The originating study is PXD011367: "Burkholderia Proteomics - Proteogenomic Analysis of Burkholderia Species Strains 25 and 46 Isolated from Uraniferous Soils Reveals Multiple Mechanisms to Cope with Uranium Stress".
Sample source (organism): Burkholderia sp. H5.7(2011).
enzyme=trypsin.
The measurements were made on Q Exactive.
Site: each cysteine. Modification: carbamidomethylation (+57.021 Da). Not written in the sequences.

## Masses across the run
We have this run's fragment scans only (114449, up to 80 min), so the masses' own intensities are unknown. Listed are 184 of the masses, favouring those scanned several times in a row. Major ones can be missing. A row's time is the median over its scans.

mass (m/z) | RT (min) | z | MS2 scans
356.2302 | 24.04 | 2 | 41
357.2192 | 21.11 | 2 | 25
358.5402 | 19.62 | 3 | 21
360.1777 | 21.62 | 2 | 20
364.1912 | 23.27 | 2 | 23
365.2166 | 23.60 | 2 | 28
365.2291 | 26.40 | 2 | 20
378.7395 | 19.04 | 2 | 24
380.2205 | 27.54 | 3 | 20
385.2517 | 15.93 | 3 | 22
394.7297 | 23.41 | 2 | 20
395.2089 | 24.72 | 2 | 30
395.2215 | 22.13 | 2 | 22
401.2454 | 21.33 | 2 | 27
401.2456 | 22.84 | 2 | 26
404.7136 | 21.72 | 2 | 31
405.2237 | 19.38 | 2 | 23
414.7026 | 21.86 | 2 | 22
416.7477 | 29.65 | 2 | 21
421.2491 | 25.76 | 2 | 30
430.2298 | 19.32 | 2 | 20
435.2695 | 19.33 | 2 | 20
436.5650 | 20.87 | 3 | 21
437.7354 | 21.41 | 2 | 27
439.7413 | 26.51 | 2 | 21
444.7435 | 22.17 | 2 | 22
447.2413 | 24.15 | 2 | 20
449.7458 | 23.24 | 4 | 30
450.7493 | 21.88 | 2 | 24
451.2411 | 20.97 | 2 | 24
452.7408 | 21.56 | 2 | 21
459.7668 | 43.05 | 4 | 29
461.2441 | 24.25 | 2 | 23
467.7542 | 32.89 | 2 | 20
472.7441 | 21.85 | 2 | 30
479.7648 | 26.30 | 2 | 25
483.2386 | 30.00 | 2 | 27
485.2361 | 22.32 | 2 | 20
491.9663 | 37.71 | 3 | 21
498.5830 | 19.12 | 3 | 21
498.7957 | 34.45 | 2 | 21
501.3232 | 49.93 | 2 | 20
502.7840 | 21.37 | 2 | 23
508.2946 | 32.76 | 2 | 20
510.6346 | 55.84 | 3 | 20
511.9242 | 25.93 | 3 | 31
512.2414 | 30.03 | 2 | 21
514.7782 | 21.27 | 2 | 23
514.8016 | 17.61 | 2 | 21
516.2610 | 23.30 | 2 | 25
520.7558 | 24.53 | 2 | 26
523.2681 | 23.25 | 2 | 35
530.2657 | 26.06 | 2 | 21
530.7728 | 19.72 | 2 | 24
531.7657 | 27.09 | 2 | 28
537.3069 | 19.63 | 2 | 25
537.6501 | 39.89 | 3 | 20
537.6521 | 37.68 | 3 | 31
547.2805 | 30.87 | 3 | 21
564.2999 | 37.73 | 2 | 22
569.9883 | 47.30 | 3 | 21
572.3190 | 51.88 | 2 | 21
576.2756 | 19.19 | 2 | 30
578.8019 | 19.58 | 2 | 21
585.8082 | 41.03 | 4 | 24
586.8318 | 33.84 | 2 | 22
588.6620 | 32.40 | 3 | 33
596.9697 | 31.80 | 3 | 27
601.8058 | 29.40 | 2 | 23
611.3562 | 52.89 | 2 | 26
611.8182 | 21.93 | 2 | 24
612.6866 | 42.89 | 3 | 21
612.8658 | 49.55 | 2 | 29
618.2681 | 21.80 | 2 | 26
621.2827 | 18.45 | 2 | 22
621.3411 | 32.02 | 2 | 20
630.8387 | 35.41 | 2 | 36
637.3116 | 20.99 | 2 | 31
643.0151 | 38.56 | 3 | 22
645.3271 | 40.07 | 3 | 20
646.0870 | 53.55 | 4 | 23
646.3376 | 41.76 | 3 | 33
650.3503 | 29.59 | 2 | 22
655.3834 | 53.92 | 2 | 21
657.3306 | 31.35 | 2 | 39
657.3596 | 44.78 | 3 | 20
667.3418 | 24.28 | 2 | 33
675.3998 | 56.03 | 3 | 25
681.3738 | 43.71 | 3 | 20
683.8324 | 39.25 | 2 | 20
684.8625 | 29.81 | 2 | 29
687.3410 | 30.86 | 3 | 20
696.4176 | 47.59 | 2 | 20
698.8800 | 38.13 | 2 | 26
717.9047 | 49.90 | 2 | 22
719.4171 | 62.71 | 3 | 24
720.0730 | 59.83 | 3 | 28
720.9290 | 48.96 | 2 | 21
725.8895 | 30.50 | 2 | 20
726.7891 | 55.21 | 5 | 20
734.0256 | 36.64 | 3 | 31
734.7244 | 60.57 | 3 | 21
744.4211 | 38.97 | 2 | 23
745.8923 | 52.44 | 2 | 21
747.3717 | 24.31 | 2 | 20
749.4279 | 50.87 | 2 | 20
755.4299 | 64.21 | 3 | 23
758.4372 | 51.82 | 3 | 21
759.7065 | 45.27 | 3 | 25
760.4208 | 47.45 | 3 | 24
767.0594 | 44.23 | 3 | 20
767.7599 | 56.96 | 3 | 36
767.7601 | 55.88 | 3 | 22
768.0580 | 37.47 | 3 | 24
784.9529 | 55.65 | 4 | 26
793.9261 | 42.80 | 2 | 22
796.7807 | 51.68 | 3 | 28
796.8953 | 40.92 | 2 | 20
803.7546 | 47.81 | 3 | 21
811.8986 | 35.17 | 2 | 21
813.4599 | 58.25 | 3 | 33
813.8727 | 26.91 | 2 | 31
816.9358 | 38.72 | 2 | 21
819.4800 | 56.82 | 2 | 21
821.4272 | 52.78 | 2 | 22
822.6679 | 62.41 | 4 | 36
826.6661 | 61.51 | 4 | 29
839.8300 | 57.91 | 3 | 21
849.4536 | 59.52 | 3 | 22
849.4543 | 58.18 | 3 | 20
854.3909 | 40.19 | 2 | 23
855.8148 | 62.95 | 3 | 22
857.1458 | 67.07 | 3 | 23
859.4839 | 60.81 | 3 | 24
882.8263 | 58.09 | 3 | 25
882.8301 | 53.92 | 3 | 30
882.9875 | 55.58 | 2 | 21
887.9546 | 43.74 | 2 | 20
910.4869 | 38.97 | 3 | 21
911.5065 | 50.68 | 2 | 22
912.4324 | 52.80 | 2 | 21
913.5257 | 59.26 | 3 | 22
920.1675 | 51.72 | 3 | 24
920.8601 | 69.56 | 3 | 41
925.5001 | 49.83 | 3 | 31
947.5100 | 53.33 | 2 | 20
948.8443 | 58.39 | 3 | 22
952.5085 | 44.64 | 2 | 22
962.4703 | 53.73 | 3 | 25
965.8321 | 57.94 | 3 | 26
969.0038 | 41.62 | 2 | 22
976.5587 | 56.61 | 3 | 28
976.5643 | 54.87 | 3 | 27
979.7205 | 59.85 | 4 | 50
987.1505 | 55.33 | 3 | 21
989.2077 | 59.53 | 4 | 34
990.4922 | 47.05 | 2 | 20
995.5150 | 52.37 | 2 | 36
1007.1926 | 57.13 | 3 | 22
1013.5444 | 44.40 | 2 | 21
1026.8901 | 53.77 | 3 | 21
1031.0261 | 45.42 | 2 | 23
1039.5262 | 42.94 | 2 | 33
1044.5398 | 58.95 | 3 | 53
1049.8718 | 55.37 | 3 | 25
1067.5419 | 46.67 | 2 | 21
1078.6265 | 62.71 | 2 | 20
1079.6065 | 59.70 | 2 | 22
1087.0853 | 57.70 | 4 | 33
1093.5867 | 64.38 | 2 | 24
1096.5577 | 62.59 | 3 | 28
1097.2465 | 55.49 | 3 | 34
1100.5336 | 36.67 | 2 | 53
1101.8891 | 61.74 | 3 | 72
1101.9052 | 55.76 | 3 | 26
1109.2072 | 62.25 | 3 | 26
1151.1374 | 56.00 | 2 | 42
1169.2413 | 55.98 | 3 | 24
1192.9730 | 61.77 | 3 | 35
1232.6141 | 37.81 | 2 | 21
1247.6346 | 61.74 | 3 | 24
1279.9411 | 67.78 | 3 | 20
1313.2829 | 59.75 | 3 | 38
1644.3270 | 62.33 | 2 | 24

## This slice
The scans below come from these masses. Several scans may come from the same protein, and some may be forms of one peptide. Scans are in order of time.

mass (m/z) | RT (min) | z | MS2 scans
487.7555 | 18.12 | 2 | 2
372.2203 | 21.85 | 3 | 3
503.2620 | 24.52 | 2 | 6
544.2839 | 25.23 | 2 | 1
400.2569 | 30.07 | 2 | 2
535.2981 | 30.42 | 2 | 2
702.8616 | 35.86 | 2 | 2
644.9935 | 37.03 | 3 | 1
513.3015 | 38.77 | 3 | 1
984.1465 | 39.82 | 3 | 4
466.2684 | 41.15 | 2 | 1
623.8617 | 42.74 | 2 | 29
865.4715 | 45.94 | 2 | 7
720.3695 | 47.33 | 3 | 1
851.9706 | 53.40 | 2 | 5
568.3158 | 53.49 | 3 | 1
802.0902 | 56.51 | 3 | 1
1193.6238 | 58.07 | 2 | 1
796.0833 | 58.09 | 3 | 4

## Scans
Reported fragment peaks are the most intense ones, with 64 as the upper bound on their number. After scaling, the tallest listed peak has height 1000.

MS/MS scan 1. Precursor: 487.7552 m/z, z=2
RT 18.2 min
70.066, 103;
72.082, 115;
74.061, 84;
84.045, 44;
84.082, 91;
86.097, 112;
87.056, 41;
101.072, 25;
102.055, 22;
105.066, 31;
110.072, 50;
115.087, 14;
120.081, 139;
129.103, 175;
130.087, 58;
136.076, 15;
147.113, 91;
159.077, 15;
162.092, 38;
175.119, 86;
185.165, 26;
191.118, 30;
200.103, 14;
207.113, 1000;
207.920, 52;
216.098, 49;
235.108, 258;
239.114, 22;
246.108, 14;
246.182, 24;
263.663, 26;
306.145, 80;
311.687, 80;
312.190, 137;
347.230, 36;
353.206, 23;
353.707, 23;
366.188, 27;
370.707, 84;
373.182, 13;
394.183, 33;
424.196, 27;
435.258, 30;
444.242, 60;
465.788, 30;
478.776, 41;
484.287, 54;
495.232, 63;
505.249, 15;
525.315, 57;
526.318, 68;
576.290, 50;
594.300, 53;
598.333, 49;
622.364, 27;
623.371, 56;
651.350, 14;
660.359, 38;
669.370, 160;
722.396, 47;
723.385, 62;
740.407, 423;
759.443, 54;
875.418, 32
Ion assignments: y1 = 147.11; y2 = 246.18; y3 = 347.23; y4 = 484.29; y5 = 598.33; y6 = 669.37; y7 = 740.41; y7++ = 370.71; y8++ = 444.24; b2 = 235.11; b3 = 306.15; y1-H2O = 129.10; y1-NH3 = 130.09; y7-H2O = 722.40; y7-NH3 = 723.39; a2 = 207.11; internal-HT = 239.11; internal-AANH = 394.18; internal-ANHT = 424.20; imm(V) = 72.08; imm(T) = 74.06; imm(K-NH3) = 84.08; imm(N) = 87.06; imm(H) = 110.07; imm(F) = 120.08
Putative peptide: SFAANHTVK, 0.99
From: Pyridoxal-5'-phosphate-dependent protein subunit beta (WJ35_02285, A0A1B4LA19, Burkholderia ubonensis)

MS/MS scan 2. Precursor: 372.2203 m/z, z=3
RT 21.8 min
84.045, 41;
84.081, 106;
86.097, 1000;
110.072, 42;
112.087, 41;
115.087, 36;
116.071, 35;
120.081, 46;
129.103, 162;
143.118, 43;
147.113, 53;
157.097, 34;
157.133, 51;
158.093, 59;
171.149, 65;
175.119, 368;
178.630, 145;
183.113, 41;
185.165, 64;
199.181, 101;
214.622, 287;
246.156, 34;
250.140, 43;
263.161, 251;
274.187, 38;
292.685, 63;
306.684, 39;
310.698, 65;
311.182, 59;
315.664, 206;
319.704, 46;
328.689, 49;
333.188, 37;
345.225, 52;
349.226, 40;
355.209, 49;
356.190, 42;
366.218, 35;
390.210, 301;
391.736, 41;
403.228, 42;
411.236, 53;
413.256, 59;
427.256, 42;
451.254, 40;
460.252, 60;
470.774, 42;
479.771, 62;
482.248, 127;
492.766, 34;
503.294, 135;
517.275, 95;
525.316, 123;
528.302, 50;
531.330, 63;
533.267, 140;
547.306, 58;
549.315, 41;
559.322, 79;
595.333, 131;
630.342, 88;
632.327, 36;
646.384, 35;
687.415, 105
Ion assignments: y1 = 175.12; y3 = 333.19; y4 = 390.21; y5 = 503.29; y7 = 687.42; y9++ = 479.77; b3++ = 214.62; b4++ = 250.14; b5++ = 306.68; b7++ = 391.74; b8++ = 427.26; b9++ = 470.77; y1-NH3 = 158.09; b4-NH3 = 482.25; b5-NH3 = 595.33; precursor-H2O+++ = 366.22; imm(L/I) = 86.10; imm(R-NH3) = 112.09
Putative peptide: RRDALLGASR, 0.99
From: Zn-dependent hydrolase (JAO13_36170, A0A8I1AV37, Burkholderia cepacia)

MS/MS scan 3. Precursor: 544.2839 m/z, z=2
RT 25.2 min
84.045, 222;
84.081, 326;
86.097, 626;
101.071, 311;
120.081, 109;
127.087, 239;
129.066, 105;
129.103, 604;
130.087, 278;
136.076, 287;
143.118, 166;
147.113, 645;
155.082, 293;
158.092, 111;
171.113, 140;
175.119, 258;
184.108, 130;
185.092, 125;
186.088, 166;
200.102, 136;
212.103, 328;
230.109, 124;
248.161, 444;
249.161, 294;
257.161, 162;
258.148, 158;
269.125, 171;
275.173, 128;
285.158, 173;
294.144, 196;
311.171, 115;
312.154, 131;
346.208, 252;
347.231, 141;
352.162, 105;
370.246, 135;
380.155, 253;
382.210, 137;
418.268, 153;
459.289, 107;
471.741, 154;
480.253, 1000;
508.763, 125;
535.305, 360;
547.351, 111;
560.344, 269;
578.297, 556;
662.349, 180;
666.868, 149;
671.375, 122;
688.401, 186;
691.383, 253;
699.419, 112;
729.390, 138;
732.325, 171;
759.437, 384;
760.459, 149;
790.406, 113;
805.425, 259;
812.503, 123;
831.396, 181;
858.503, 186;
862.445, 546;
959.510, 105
Ion assignments: y1 = 147.11; y2 = 248.16; y3 = 347.23; y4 = 418.27; y5 = 578.30; y6 = 691.38; y7 = 805.43; y8 = 862.45; y9++ = 480.25; y10++ = 508.76; b2 = 129.07; y1-H2O = 129.10; y1-NH3 = 130.09; y9-NH3++ = 471.74; b5-NH3 = 380.16; a2 = 101.07; internal-GPG = 212.10; internal-PGN = 269.13; internal-GNI = 285.16; internal-PGNI = 382.21; imm(K-NH3) = 84.08; imm(L/I) = 86.10
Putative peptide: AGPGNICAVTK, 0.99
From: Elongation factor G (fusA, A0A1B4PYP3, Burkholderia cepacia)

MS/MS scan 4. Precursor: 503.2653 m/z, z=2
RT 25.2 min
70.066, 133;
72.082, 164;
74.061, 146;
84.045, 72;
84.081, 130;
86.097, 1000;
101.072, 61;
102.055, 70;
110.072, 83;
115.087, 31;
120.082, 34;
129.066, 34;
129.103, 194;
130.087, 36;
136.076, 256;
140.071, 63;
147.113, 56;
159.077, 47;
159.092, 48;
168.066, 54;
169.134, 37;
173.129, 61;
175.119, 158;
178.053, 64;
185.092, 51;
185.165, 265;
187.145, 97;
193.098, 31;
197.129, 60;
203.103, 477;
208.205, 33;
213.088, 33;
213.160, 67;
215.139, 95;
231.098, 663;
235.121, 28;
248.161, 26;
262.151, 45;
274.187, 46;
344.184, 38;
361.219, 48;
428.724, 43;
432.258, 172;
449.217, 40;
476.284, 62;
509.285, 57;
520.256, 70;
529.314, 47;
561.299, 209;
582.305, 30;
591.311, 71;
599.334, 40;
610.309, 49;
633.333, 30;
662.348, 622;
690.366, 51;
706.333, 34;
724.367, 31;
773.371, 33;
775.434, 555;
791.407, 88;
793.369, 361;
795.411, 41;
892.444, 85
Ion assignments: y1 = 175.12; y2 = 262.15; y3 = 361.22; y4 = 432.26; y5 = 561.30; y6 = 662.35; y7 = 775.43; b2 = 231.10; b3 = 344.18; b2-H2O = 213.09; a1 = 74.06; a2 = 203.10; internal-IT-CO = 187.15; internal-IT-H2O = 197.13; internal-IT = 215.14; imm(V) = 72.08; imm(E-H2O) = 84.05; imm(L/I) = 86.10; imm(E) = 102.06
Putative peptide: TEITEAVSR, 0.99
From: Aspartate aminotransferase family protein (BW685_20065, A0A1R1J8H6, Burkholderia ubonensis)

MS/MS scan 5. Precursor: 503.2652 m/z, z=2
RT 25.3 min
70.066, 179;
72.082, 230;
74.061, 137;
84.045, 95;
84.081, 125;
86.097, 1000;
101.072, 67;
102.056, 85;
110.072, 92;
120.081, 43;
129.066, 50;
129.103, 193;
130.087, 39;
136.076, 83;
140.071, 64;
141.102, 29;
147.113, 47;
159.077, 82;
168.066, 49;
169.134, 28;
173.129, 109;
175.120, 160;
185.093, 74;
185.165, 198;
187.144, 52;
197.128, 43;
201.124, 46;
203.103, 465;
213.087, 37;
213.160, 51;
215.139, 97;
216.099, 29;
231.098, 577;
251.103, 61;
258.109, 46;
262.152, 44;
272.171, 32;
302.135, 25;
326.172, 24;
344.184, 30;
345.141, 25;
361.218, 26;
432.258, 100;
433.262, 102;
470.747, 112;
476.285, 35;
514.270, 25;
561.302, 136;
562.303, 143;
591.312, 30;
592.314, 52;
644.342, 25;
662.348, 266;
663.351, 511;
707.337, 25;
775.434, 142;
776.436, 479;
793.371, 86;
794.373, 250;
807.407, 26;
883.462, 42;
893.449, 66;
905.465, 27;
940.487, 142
Same precursor as scan 4 and at about the same time. Shared peaks include that scan's b3, y1, y2, y3, y4, y5, y6 and y7.
Ion assignments: y1 = 175.12; y2 = 262.15; y3 = 361.22; y4 = 432.26; y5 = 561.30; y6 = 662.35; y7 = 775.43; b2 = 231.10; b3 = 344.18; y6-H2O = 644.34; b2-H2O = 213.09; b3-H2O = 326.17; a1 = 74.06; a2 = 203.10; internal-IT-CO = 187.14; internal-IT-H2O = 197.13; internal-IT = 215.14; internal-TEA = 302.14; imm(V) = 72.08; imm(E-H2O) = 84.05; imm(L/I) = 86.10; imm(E) = 102.06
Putative peptide: TEITEAVSR, 0.99
From: Aspartate aminotransferase family protein (BW685_20065, A0A1R1J8H6, Burkholderia ubonensis)

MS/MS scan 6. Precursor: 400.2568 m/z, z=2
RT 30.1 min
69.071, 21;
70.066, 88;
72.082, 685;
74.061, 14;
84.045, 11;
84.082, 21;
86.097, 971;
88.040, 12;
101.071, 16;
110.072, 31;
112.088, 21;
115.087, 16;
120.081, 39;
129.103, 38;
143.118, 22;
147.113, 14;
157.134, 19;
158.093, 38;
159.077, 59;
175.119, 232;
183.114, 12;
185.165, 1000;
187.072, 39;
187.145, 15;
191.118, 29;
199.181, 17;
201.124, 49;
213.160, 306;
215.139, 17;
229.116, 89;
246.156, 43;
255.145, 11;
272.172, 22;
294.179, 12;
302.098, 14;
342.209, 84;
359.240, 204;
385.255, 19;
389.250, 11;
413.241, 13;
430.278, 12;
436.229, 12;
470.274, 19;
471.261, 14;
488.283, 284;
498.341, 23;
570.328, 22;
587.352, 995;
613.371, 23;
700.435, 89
Ion assignments: y1 = 175.12; y2 = 246.16; y3 = 359.24; y4 = 488.28; y5 = 587.35; y5++ = 294.18; y6 = 700.44; b2 = 213.16; y1-NH3 = 158.09; y4-H2O = 470.27; y4-NH3 = 471.26; y5-NH3 = 570.33; a2 = 185.17; internal-VELA = 413.24; imm(V) = 72.08; imm(E-H2O) = 84.05; imm(L/I) = 86.10; imm(R-NH3) = 112.09
Putative peptide: VIVELAR, 0.95
From: Serine hydrolase family protein (DM43_4528, A0AA88Z5R0, Burkholderia cepacia)

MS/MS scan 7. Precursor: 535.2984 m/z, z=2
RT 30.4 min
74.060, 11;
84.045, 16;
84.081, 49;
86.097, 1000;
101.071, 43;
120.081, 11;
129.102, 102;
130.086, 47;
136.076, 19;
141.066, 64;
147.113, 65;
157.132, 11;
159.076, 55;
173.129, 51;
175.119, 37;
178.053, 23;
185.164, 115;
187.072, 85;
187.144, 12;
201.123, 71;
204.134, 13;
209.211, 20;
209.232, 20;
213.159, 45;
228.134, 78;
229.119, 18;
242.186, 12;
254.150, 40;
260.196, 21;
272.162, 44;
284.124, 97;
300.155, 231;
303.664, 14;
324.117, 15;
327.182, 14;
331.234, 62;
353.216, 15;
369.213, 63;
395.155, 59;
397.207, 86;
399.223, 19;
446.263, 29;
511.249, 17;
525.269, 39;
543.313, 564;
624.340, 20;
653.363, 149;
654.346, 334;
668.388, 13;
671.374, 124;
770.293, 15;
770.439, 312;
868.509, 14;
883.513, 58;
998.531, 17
Ion assignments: y1 = 147.11; y2 = 260.20; y3 = 331.23; y4 = 446.26; y5 = 543.31; y5++ = 272.16; y6 = 671.37; y7 = 770.44; y8 = 883.51; b2 = 187.07; b3 = 300.16; b4 = 399.22; b6 = 624.34; y1-H2O = 129.10; y1-NH3 = 130.09; y2-H2O = 242.19; y6-H2O = 653.36; y6-NH3 = 654.35; y6-H2O++ = 327.18; a2 = 159.08; internal-IV-CO = 185.16; internal-DI-CO = 201.12; internal-IV = 213.16; internal-VQ = 228.13; internal-DI = 229.12; internal-PDA = 284.12; internal-PDAI = 397.21; imm(Q-NH3) = 84.05; imm(K-NH3) = 84.08; imm(L/I) = 86.10; imm(Q) = 101.07
Putative peptide: ADIVQPDAIK, 0.99
From: Transcription elongation factor GreAB (WT26_30330, A0A1B4Q1N3, Burkholderia cepacia)

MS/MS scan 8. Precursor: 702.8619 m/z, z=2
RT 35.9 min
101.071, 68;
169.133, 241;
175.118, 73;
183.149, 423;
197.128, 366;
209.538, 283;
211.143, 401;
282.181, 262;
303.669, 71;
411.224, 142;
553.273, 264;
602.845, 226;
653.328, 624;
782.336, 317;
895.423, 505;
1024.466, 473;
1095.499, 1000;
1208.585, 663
Ion assignments: y1 = 175.12; y4 = 553.27; y6 = 782.34; y7 = 895.42; y8 = 1024.47; y9 = 1095.50; y10 = 1208.59; y11++ = 653.33; b2 = 197.13; a2 = 169.13; internal-PL-CO = 183.15; internal-PL = 211.14; internal-PLA = 282.18; internal-PLAE = 411.22; imm(Q) = 101.07
Putative peptide: VPLAELNDYQSR, 0.99
From: Elongation factor G (fusA, A0A1B4PYP3, Burkholderia cepacia)

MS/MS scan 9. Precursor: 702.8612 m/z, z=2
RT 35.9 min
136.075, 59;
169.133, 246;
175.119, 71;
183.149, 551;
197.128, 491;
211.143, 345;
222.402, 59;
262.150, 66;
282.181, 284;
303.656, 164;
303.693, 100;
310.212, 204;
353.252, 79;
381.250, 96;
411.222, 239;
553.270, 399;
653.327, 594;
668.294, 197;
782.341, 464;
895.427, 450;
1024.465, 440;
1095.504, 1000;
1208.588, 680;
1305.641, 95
The same precursor as scan 8 and at about the same time. The peaks in common include that scan's y1, y4, y6, y7, y8, y9, y10 and y11++.
Ion assignments: y1 = 175.12; y2 = 262.15; y4 = 553.27; y5 = 668.29; y6 = 782.34; y7 = 895.43; y8 = 1024.47; y9 = 1095.50; y10 = 1208.59; y11 = 1305.64; y11++ = 653.33; b2 = 197.13; b3 = 310.21; b4 = 381.25; a2 = 169.13; a4 = 353.25; internal-PL-CO = 183.15; internal-PL = 211.14; internal-PLA = 282.18; internal-PLAE = 411.22; imm(Y) = 136.08
Putative peptide: VPLAELNDYQSR, 0.99
From: Elongation factor G (fusA, A0A1B4PYP3, Burkholderia cepacia)

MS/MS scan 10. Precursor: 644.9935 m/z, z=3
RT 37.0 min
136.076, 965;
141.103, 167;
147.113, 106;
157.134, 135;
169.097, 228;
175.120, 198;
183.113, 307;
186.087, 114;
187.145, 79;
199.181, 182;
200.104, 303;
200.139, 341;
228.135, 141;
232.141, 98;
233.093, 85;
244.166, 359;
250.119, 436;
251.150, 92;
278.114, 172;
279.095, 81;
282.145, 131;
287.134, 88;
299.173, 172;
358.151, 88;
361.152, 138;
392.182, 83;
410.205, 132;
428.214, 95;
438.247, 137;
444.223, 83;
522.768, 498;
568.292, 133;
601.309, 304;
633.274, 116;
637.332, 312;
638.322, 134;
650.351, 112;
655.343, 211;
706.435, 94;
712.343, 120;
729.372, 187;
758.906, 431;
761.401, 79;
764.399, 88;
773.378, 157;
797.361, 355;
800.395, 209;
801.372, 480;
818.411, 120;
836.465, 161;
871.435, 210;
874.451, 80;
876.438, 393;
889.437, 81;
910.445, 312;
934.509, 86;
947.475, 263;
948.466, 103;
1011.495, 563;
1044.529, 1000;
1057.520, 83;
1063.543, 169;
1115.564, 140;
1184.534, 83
Ion assignments: y1 = 147.11; y2 = 244.17; y5 = 601.31; y6 = 729.37; y7 = 876.44; y8 = 947.48; y9 = 1044.53; y9++ = 522.77; y10 = 1115.56; b2 = 228.14; b3 = 299.17; b6 = 655.34; b7 = 818.41; b8 = 889.44; y6-NH3 = 712.34; b3-NH3 = 282.15; b4-NH3 = 410.21; b6-H2O = 637.33; b6-NH3 = 638.32; b7-H2O = 800.40; b7-NH3 = 801.37; b8-H2O = 871.44; a2 = 200.14; internal-AP-CO = 141.10; internal-AP = 169.10; internal-AQ = 200.10; internal-FGH[Oxidation] = 358.15; internal-LDY = 392.18; internal-AQLD = 428.21; internal-PAFQ = 444.22; imm(Y) = 136.08
Putative peptide: QVAQLDYAPAFQFGH[Oxidation]PK, 0.30; anything else, 0.70
From: Aspartate aminotransferase family protein (BW685_20065, A0A1R1J8H6, Burkholderia ubonensis), if the peptide is right

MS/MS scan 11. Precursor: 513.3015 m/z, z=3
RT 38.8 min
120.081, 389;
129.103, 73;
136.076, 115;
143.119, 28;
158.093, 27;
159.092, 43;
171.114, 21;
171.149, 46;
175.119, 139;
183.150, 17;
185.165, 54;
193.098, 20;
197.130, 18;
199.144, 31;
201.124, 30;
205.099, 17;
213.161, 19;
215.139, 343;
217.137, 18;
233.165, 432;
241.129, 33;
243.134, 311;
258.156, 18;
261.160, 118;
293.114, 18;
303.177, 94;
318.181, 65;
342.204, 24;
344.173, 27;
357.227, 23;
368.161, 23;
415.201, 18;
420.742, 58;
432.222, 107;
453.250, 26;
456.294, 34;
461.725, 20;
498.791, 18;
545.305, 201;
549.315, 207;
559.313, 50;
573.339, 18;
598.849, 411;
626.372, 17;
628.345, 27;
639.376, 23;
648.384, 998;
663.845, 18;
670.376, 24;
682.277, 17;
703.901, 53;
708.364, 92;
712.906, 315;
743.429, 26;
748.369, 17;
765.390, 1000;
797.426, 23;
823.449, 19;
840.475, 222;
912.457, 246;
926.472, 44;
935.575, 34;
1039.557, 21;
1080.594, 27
Ion assignments: no ion series assigned
Putative peptide: unidentified

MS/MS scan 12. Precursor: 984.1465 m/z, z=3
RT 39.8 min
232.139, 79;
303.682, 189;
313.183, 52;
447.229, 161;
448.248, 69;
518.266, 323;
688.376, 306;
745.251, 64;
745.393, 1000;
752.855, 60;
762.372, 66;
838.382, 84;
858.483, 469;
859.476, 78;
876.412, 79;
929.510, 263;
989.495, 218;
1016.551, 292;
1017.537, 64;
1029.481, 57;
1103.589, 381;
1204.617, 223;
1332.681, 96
Ion assignments: y2 = 232.14; y4 = 447.23; y5 = 518.27; y7 = 688.38; y8 = 745.39; y9 = 858.48; y10 = 929.51; y11 = 1016.55; y12 = 1103.59; y13 = 1204.62; y15 = 1332.68; b4 = 313.18; b8 = 762.37; b9 = 876.41; b10 = 989.50; b11-NH3 = 1029.48
Putative peptide: LGAAYSQANLGDGTNANGATSSAIGGIASQGR, 0.90
From: Gram-negative porin family protein (DM43_504, A0AA89CDP4, Burkholderia cepacia)

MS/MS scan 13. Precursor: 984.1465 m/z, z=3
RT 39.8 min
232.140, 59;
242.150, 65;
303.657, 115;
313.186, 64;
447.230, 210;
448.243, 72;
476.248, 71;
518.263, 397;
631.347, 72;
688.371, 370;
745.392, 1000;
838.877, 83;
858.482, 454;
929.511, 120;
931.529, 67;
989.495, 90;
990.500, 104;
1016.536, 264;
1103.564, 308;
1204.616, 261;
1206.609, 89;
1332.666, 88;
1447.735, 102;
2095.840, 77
Same precursor as scan 12 and at about the same time. The peaks in common include scan 12's y7, y8, y9, y10, y11, y12, y13 and y15.
Ion assignments: y2 = 232.14; y4 = 447.23; y5 = 518.26; y6 = 631.35; y7 = 688.37; y8 = 745.39; y9 = 858.48; y10 = 929.51; y11 = 1016.54; y12 = 1103.56; y13 = 1204.62; y15 = 1332.67; b3 = 242.15; b4 = 313.19; b5 = 476.25; b10 = 989.50; b10 iso1 = 990.50
Putative peptide: LGAAYSQANLGDGTNANGATSSAIGGIASQGR, 0.99
From: Gram-negative porin family protein (DM43_504, A0AA89CDP4, Burkholderia cepacia)

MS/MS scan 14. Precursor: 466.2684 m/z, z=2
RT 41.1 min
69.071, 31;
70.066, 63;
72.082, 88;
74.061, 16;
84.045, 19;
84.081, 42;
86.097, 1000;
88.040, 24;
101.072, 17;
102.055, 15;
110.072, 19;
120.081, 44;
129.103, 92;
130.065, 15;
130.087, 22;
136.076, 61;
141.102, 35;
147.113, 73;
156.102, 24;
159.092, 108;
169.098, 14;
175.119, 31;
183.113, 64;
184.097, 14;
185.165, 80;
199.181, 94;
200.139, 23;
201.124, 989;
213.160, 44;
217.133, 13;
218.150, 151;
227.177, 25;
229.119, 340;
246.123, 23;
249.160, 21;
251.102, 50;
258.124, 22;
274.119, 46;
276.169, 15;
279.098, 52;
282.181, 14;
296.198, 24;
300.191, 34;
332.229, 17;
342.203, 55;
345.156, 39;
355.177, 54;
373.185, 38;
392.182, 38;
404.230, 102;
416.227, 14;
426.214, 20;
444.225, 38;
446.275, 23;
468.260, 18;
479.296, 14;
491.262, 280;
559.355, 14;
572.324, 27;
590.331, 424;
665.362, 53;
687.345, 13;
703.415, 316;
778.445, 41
Ion assignments: y1 = 147.11; y2 = 218.15; y3 = 404.23; y4 = 491.26; y5 = 590.33; y6 = 703.42; b2 = 229.12; b3 = 342.20; y1-H2O = 129.10; y1-NH3 = 130.09; y2-H2O = 200.14; y5-H2O = 572.32; a1 = 88.04; a2 = 201.12; internal-IV-CO = 185.17; internal-LI-CO = 199.18; internal-IV = 213.16; internal-LI = 227.18; internal-SW-CO = 246.12; internal-WA = 258.12; internal-SW = 274.12; internal-IVS-H2O = 282.18; internal-IVS = 300.19; internal-SWA = 345.16; internal-VSW-H2O = 355.18; internal-VSW = 373.19; internal-VSWA = 444.23; imm(V) = 72.08; imm(K-NH3) = 84.08; imm(L/I) = 86.10; imm(W) = 159.09
Putative peptide: DLIVSWAK, 0.99
From: a variant or close relative of Zn-dependent hydrolase (JAO13_36170, A0A8I1AV37, Burkholderia cepacia)

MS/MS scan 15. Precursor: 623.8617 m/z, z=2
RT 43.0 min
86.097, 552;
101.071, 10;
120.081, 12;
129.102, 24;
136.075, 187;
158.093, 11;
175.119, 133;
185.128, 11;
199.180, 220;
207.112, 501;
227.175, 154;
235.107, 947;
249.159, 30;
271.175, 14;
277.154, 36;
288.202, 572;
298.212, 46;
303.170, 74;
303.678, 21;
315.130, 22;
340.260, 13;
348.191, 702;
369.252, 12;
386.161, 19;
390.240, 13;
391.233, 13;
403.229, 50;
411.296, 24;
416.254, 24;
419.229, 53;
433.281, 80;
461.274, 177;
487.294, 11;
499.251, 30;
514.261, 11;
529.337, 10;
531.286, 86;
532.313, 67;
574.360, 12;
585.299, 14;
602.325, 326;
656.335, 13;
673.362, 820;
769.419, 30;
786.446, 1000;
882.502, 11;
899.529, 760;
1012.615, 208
Ion assignments: no ion series assigned
Putative peptide: unknown

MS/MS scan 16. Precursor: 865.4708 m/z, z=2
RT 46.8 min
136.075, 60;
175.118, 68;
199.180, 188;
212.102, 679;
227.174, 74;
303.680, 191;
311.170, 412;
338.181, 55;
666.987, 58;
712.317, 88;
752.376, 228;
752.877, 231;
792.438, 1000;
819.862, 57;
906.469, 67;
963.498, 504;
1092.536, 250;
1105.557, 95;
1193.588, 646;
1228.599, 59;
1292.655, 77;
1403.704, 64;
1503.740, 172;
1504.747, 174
Ion assignments: y1 = 175.12; y2 = 338.18; y6 = 792.44; y7 = 906.47; y8 = 963.50; y9 = 1092.54; y10 = 1193.59; y11 = 1292.66; y13 = 1503.74; y13++ = 752.38; b2 = 227.17; a2 = 199.18; internal-PN = 212.10; internal-PNV = 311.17; imm(Y) = 136.08; y13++ iso1 = 752.88; y13 iso1 = 1504.75
Putative peptide: LLPNVTEGNPPLFYR, 0.99
From: Elongation factor G (fusA, A0A1B4PYP3, Burkholderia cepacia)

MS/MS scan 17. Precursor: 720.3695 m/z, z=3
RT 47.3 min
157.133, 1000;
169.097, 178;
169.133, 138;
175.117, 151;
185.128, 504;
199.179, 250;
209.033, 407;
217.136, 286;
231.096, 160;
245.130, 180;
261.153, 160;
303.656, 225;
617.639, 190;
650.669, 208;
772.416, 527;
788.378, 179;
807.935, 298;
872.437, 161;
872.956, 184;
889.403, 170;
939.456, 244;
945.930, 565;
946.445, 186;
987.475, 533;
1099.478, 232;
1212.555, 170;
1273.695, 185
Ion assignments: no ion series assigned
Putative peptide: no reliable match

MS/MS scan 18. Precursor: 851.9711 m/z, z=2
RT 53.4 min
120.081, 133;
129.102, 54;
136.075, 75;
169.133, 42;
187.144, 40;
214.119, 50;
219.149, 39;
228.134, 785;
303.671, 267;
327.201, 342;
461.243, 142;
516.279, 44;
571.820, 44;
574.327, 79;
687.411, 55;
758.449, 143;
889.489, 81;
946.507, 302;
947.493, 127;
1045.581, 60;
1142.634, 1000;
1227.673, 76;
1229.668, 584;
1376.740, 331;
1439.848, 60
Ion assignments: y4 = 461.24; y5 = 574.33; y6 = 687.41; y7 = 758.45; y8 = 889.49; y9 = 946.51; y10 = 1045.58; y11 = 1142.63; y11++ = 571.82; y12 = 1229.67; y13 = 1376.74; b2 = 228.13; b3 = 327.20; internal-NV = 214.12; imm(F) = 120.08
Putative peptide: LNVFSPVGMALLGTQR, 0.99
From: Transcription elongation factor GreAB (WT26_30330, A0A1B4Q1N3, Burkholderia cepacia)

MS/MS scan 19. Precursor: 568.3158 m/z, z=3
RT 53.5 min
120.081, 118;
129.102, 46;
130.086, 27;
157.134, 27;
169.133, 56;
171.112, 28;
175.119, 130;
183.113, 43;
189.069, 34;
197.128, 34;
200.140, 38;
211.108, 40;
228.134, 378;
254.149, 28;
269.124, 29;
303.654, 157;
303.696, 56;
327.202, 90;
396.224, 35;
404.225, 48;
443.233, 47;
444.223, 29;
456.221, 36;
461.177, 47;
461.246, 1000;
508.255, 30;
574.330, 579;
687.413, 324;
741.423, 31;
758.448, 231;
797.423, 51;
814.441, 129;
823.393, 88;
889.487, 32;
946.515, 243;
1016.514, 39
The same neutral mass as scan 18, at another charge and at about the same time. Shared peaks include that scan's b2, b3, y4, y5, y6, y7, y8 and y9.
Ion assignments: y1 = 175.12; y3 = 404.23; y4 = 461.25; y5 = 574.33; y6 = 687.41; y7 = 758.45; y8 = 889.49; y9 = 946.52; b2 = 228.13; b3 = 327.20; b8 = 814.44; b10 = 1016.51; y4-H2O = 443.23; y4-NH3 = 444.22; y7-NH3 = 741.42; b2-NH3 = 211.11; b8-NH3 = 797.42; a2 = 200.14; internal-PV-CO = 169.13; internal-LG = 171.11; internal-GM = 189.07; internal-PV = 197.13; internal-PVG = 254.15; imm(F) = 120.08
Putative peptide: LNVFSPVGMALLGTQR, 0.99
From: Transcription elongation factor GreAB (WT26_30330, A0A1B4Q1N3, Burkholderia cepacia)

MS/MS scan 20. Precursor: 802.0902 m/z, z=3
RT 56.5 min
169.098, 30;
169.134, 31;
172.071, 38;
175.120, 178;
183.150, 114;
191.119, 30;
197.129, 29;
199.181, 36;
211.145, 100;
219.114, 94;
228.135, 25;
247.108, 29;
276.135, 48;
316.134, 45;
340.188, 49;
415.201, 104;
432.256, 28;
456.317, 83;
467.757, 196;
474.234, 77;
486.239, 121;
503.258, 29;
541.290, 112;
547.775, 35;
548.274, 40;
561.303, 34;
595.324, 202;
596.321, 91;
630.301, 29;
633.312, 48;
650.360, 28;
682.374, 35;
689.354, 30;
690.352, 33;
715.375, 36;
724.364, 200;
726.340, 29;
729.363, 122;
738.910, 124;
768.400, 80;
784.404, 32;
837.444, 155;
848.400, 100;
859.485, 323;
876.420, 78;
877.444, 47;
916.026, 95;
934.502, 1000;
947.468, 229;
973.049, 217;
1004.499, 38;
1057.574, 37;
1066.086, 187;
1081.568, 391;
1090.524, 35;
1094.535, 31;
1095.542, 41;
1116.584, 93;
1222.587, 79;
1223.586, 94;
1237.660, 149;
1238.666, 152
Ion assignments: y1 = 175.12; y4 = 432.26; y5 = 595.32; y6 = 724.36; y7 = 837.44; y8 = 934.50; y8++ = 467.76; y9 = 1081.57; y9++ = 541.29; y11 = 1237.66; b2 = 219.11; b6 = 633.31; b9 = 848.40; b10 = 947.47; b11 = 1094.54; b13 = 1222.59; b9-CH4SO = 784.40; a2 = 191.12; internal-AP = 169.10; internal-PL-CO = 183.15; internal-PL = 211.15; internal-AGV = 228.14; internal-FAG = 276.14; internal-PAM[Oxidation] = 316.13; internal-PLE = 340.19; internal-PAM[Oxidation]V = 415.20; internal-PAM[Oxidation]VA = 486.24; b11 iso1 = 1095.54; b13 iso1 = 1223.59; y11 iso1 = 1238.67
Putative peptide: FAPAM[Oxidation]VASGVFAGVFPLEYGLSR as its M+2 isotope, 0.90; FAP[Oxidation]AMVASGVFAGVFPLEYGLSR as its M+2 isotope, 0.10
From: Zn-dependent hydrolase (JAO13_36170, A0A8I1AV37, Burkholderia cepacia)

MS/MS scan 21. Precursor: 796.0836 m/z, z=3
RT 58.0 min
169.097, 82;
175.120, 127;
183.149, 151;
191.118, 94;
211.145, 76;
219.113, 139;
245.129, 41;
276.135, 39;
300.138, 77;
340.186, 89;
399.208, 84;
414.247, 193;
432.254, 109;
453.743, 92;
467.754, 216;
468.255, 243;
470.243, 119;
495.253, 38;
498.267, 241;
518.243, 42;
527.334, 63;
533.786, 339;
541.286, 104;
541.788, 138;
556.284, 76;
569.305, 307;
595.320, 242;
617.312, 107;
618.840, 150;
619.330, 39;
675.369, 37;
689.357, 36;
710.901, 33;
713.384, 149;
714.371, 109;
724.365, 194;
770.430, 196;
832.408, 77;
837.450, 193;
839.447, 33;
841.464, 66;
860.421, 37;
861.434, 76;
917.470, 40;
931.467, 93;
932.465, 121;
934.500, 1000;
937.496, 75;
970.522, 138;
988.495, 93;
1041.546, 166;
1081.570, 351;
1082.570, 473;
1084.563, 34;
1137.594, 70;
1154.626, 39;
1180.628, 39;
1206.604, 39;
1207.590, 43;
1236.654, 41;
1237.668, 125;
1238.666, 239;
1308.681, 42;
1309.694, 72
Ion assignments: y1 = 175.12; y4 = 432.25; y5 = 595.32; y6 = 724.37; y7 = 837.45; y8 = 934.50; y8++ = 467.75; y9 = 1081.57; y9++ = 541.29; y10 = 1180.63; y11 = 1237.67; y11++ = 619.33; y12 = 1308.68; y21++ = 1084.56; b2 = 219.11; b5 = 518.24; b6 = 617.31; b9 = 832.41; b10 = 931.47; b13 = 1206.60; y2-NH3 = 245.13; y4-H2O = 414.25; y8-NH3 = 917.47; a2 = 191.12; internal-AP = 169.10; internal-PL-CO = 183.15; internal-PL = 211.15; internal-FAG = 276.14; internal-PAM = 300.14; internal-PLE = 340.19; internal-PAMV = 399.21; internal-PAMVA = 470.24; y8++ iso1 = 468.26; y9++ iso1 = 541.79; y9 iso1 = 1082.57
Putative peptide: FAPAMVASGVFAGVFPLEYGLSR, 0.99
From: Zn-dependent hydrolase (JAO13_36170, A0A8I1AV37, Burkholderia cepacia)

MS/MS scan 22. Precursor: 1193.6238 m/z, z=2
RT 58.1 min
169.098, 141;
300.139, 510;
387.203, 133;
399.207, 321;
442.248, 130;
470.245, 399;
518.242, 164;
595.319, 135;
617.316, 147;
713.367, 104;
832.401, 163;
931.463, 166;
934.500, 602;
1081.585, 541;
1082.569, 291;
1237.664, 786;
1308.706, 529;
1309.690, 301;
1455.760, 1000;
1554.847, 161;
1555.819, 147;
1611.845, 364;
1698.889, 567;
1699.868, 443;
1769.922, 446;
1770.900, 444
Same neutral mass as scan 21, in a different charge state and at about the same time. The peaks in common include that scan's b6, b9, b10, y5, y8, y9, y11 and y12.
Ion assignments: y5 = 595.32; y8 = 934.50; y9 = 1081.59; y11 = 1237.66; y12 = 1308.71; y13 = 1455.76; y14 = 1554.85; y15 = 1611.85; y16 = 1698.89; y17 = 1769.92; b4 = 387.20; b5 = 518.24; b6 = 617.32; b9 = 832.40; b10 = 931.46; internal-AP = 169.10; internal-PAM = 300.14; internal-PAMV = 399.21; internal-PAMVA = 470.25
Putative peptide: FAPAMVASGVFAGVFPLEYGLSR, 0.99
From: Zn-dependent hydrolase (JAO13_36170, A0A8I1AV37, Burkholderia cepacia)

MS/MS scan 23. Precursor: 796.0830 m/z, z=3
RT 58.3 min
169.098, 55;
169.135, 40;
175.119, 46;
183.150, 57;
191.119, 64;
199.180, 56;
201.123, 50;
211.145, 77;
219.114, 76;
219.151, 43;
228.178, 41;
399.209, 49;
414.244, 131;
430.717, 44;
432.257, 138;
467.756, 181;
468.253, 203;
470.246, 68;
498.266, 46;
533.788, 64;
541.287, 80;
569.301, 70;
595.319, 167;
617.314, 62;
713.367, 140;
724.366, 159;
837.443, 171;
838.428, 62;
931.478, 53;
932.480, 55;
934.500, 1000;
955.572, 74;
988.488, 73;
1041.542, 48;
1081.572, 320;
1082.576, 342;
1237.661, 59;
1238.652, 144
Same precursor as scan 21 and at about the same time. Shared peaks include scan 21's y5, y6, y7, y8, y8++, y9, y9++ and y11.
Ion assignments: y1 = 175.12; y4 = 432.26; y5 = 595.32; y6 = 724.37; y7 = 837.44; y8 = 934.50; y8++ = 467.76; y9 = 1081.57; y9++ = 541.29; y11 = 1237.66; b2 = 219.11; b6 = 617.31; b10 = 931.48; y4-H2O = 414.24; a2 = 191.12; internal-AP = 169.10; internal-PL-CO = 183.15; internal-LS = 201.12; internal-PL = 211.15; internal-PAMV = 399.21; internal-PAMVA = 470.25; y8++ iso1 = 468.25; b10 iso1 = 932.48; y9 iso1 = 1082.58
Putative peptide: FAPAMVASGVFAGVFPLEYGLSR, 0.99
From: Zn-dependent hydrolase (JAO13_36170, A0A8I1AV37, Burkholderia cepacia)

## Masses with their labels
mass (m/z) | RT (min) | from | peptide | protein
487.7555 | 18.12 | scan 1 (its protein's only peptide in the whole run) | SFAANHTVK | Pyridoxal-5'-phosphate-dependent protein subunit beta (A0A1B4LA19) (rests on one peptide)
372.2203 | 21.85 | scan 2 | RRDALLGASR | Zn-dependent hydrolase (A0A8I1AV37)
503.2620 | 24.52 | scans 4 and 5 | TEITEAVSR | Aspartate aminotransferase family protein (A0A1R1J8H6)
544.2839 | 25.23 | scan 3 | AGPGNICAVTK | fusA
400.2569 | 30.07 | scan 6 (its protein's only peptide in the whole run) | VIVELAR | Serine hydrolase family protein (A0AA88Z5R0) (rests on one peptide)
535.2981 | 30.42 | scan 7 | ADIVQPDAIK | Transcription elongation factor GreAB (A0A1B4Q1N3)
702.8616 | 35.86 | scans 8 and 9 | VPLAELNDYQSR | fusA
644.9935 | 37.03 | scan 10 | QVAQLDYAPAFQFGH[Oxidation]PK (only a guess) | Aspartate aminotransferase family protein (A0A1R1J8H6), if the peptide is right
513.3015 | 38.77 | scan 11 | unlabelled | -
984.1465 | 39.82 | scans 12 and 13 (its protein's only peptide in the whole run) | LGAAYSQANLGDGTNANGATSSAIGGIASQGR | Gram-negative porin family protein (A0AA89CDP4) (rests on one peptide)
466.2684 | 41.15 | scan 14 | DLIVSWAK | a variant or close relative of Zn-dependent hydrolase (A0A8I1AV37)
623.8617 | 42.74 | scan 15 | unlabelled | -
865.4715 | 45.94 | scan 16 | LLPNVTEGNPPLFYR | fusA
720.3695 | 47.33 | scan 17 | unlabelled | -
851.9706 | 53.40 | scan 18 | LNVFSPVGMALLGTQR | Transcription elongation factor GreAB (A0A1B4Q1N3)
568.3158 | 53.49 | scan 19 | LNVFSPVGMALLGTQR | Transcription elongation factor GreAB (A0A1B4Q1N3)
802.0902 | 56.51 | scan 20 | FAPAM[Oxidation]VASGVFAGVFPLEYGLSR as its M+2 isotope (site uncertain) | Zn-dependent hydrolase (A0A8I1AV37)
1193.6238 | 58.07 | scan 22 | FAPAMVASGVFAGVFPLEYGLSR | Zn-dependent hydrolase (A0A8I1AV37)
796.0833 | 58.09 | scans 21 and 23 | FAPAMVASGVFAGVFPLEYGLSR | Zn-dependent hydrolase (A0A8I1AV37)

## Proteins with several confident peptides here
- Scans 2, 14, 20, 21, 22 and 23: 3 peptides of Zn-dependent hydrolase (JAO13_36170, A0A8I1AV37, Burkholderia cepacia) or of its close relatives.
- Scans 3, 8, 9 and 16: 3 peptides of Elongation factor G (fusA, A0A1B4PYP3, Burkholderia cepacia). These scans cover residues 257-271, 350-360 and 630-641 of its 683 residues.
- Scans 7, 18 and 19: 2 peptides of Transcription elongation factor GreAB (WT26_30330, A0A1B4Q1N3, Burkholderia cepacia). These scans cover residues 37-46 and 84-99 of its 132 residues.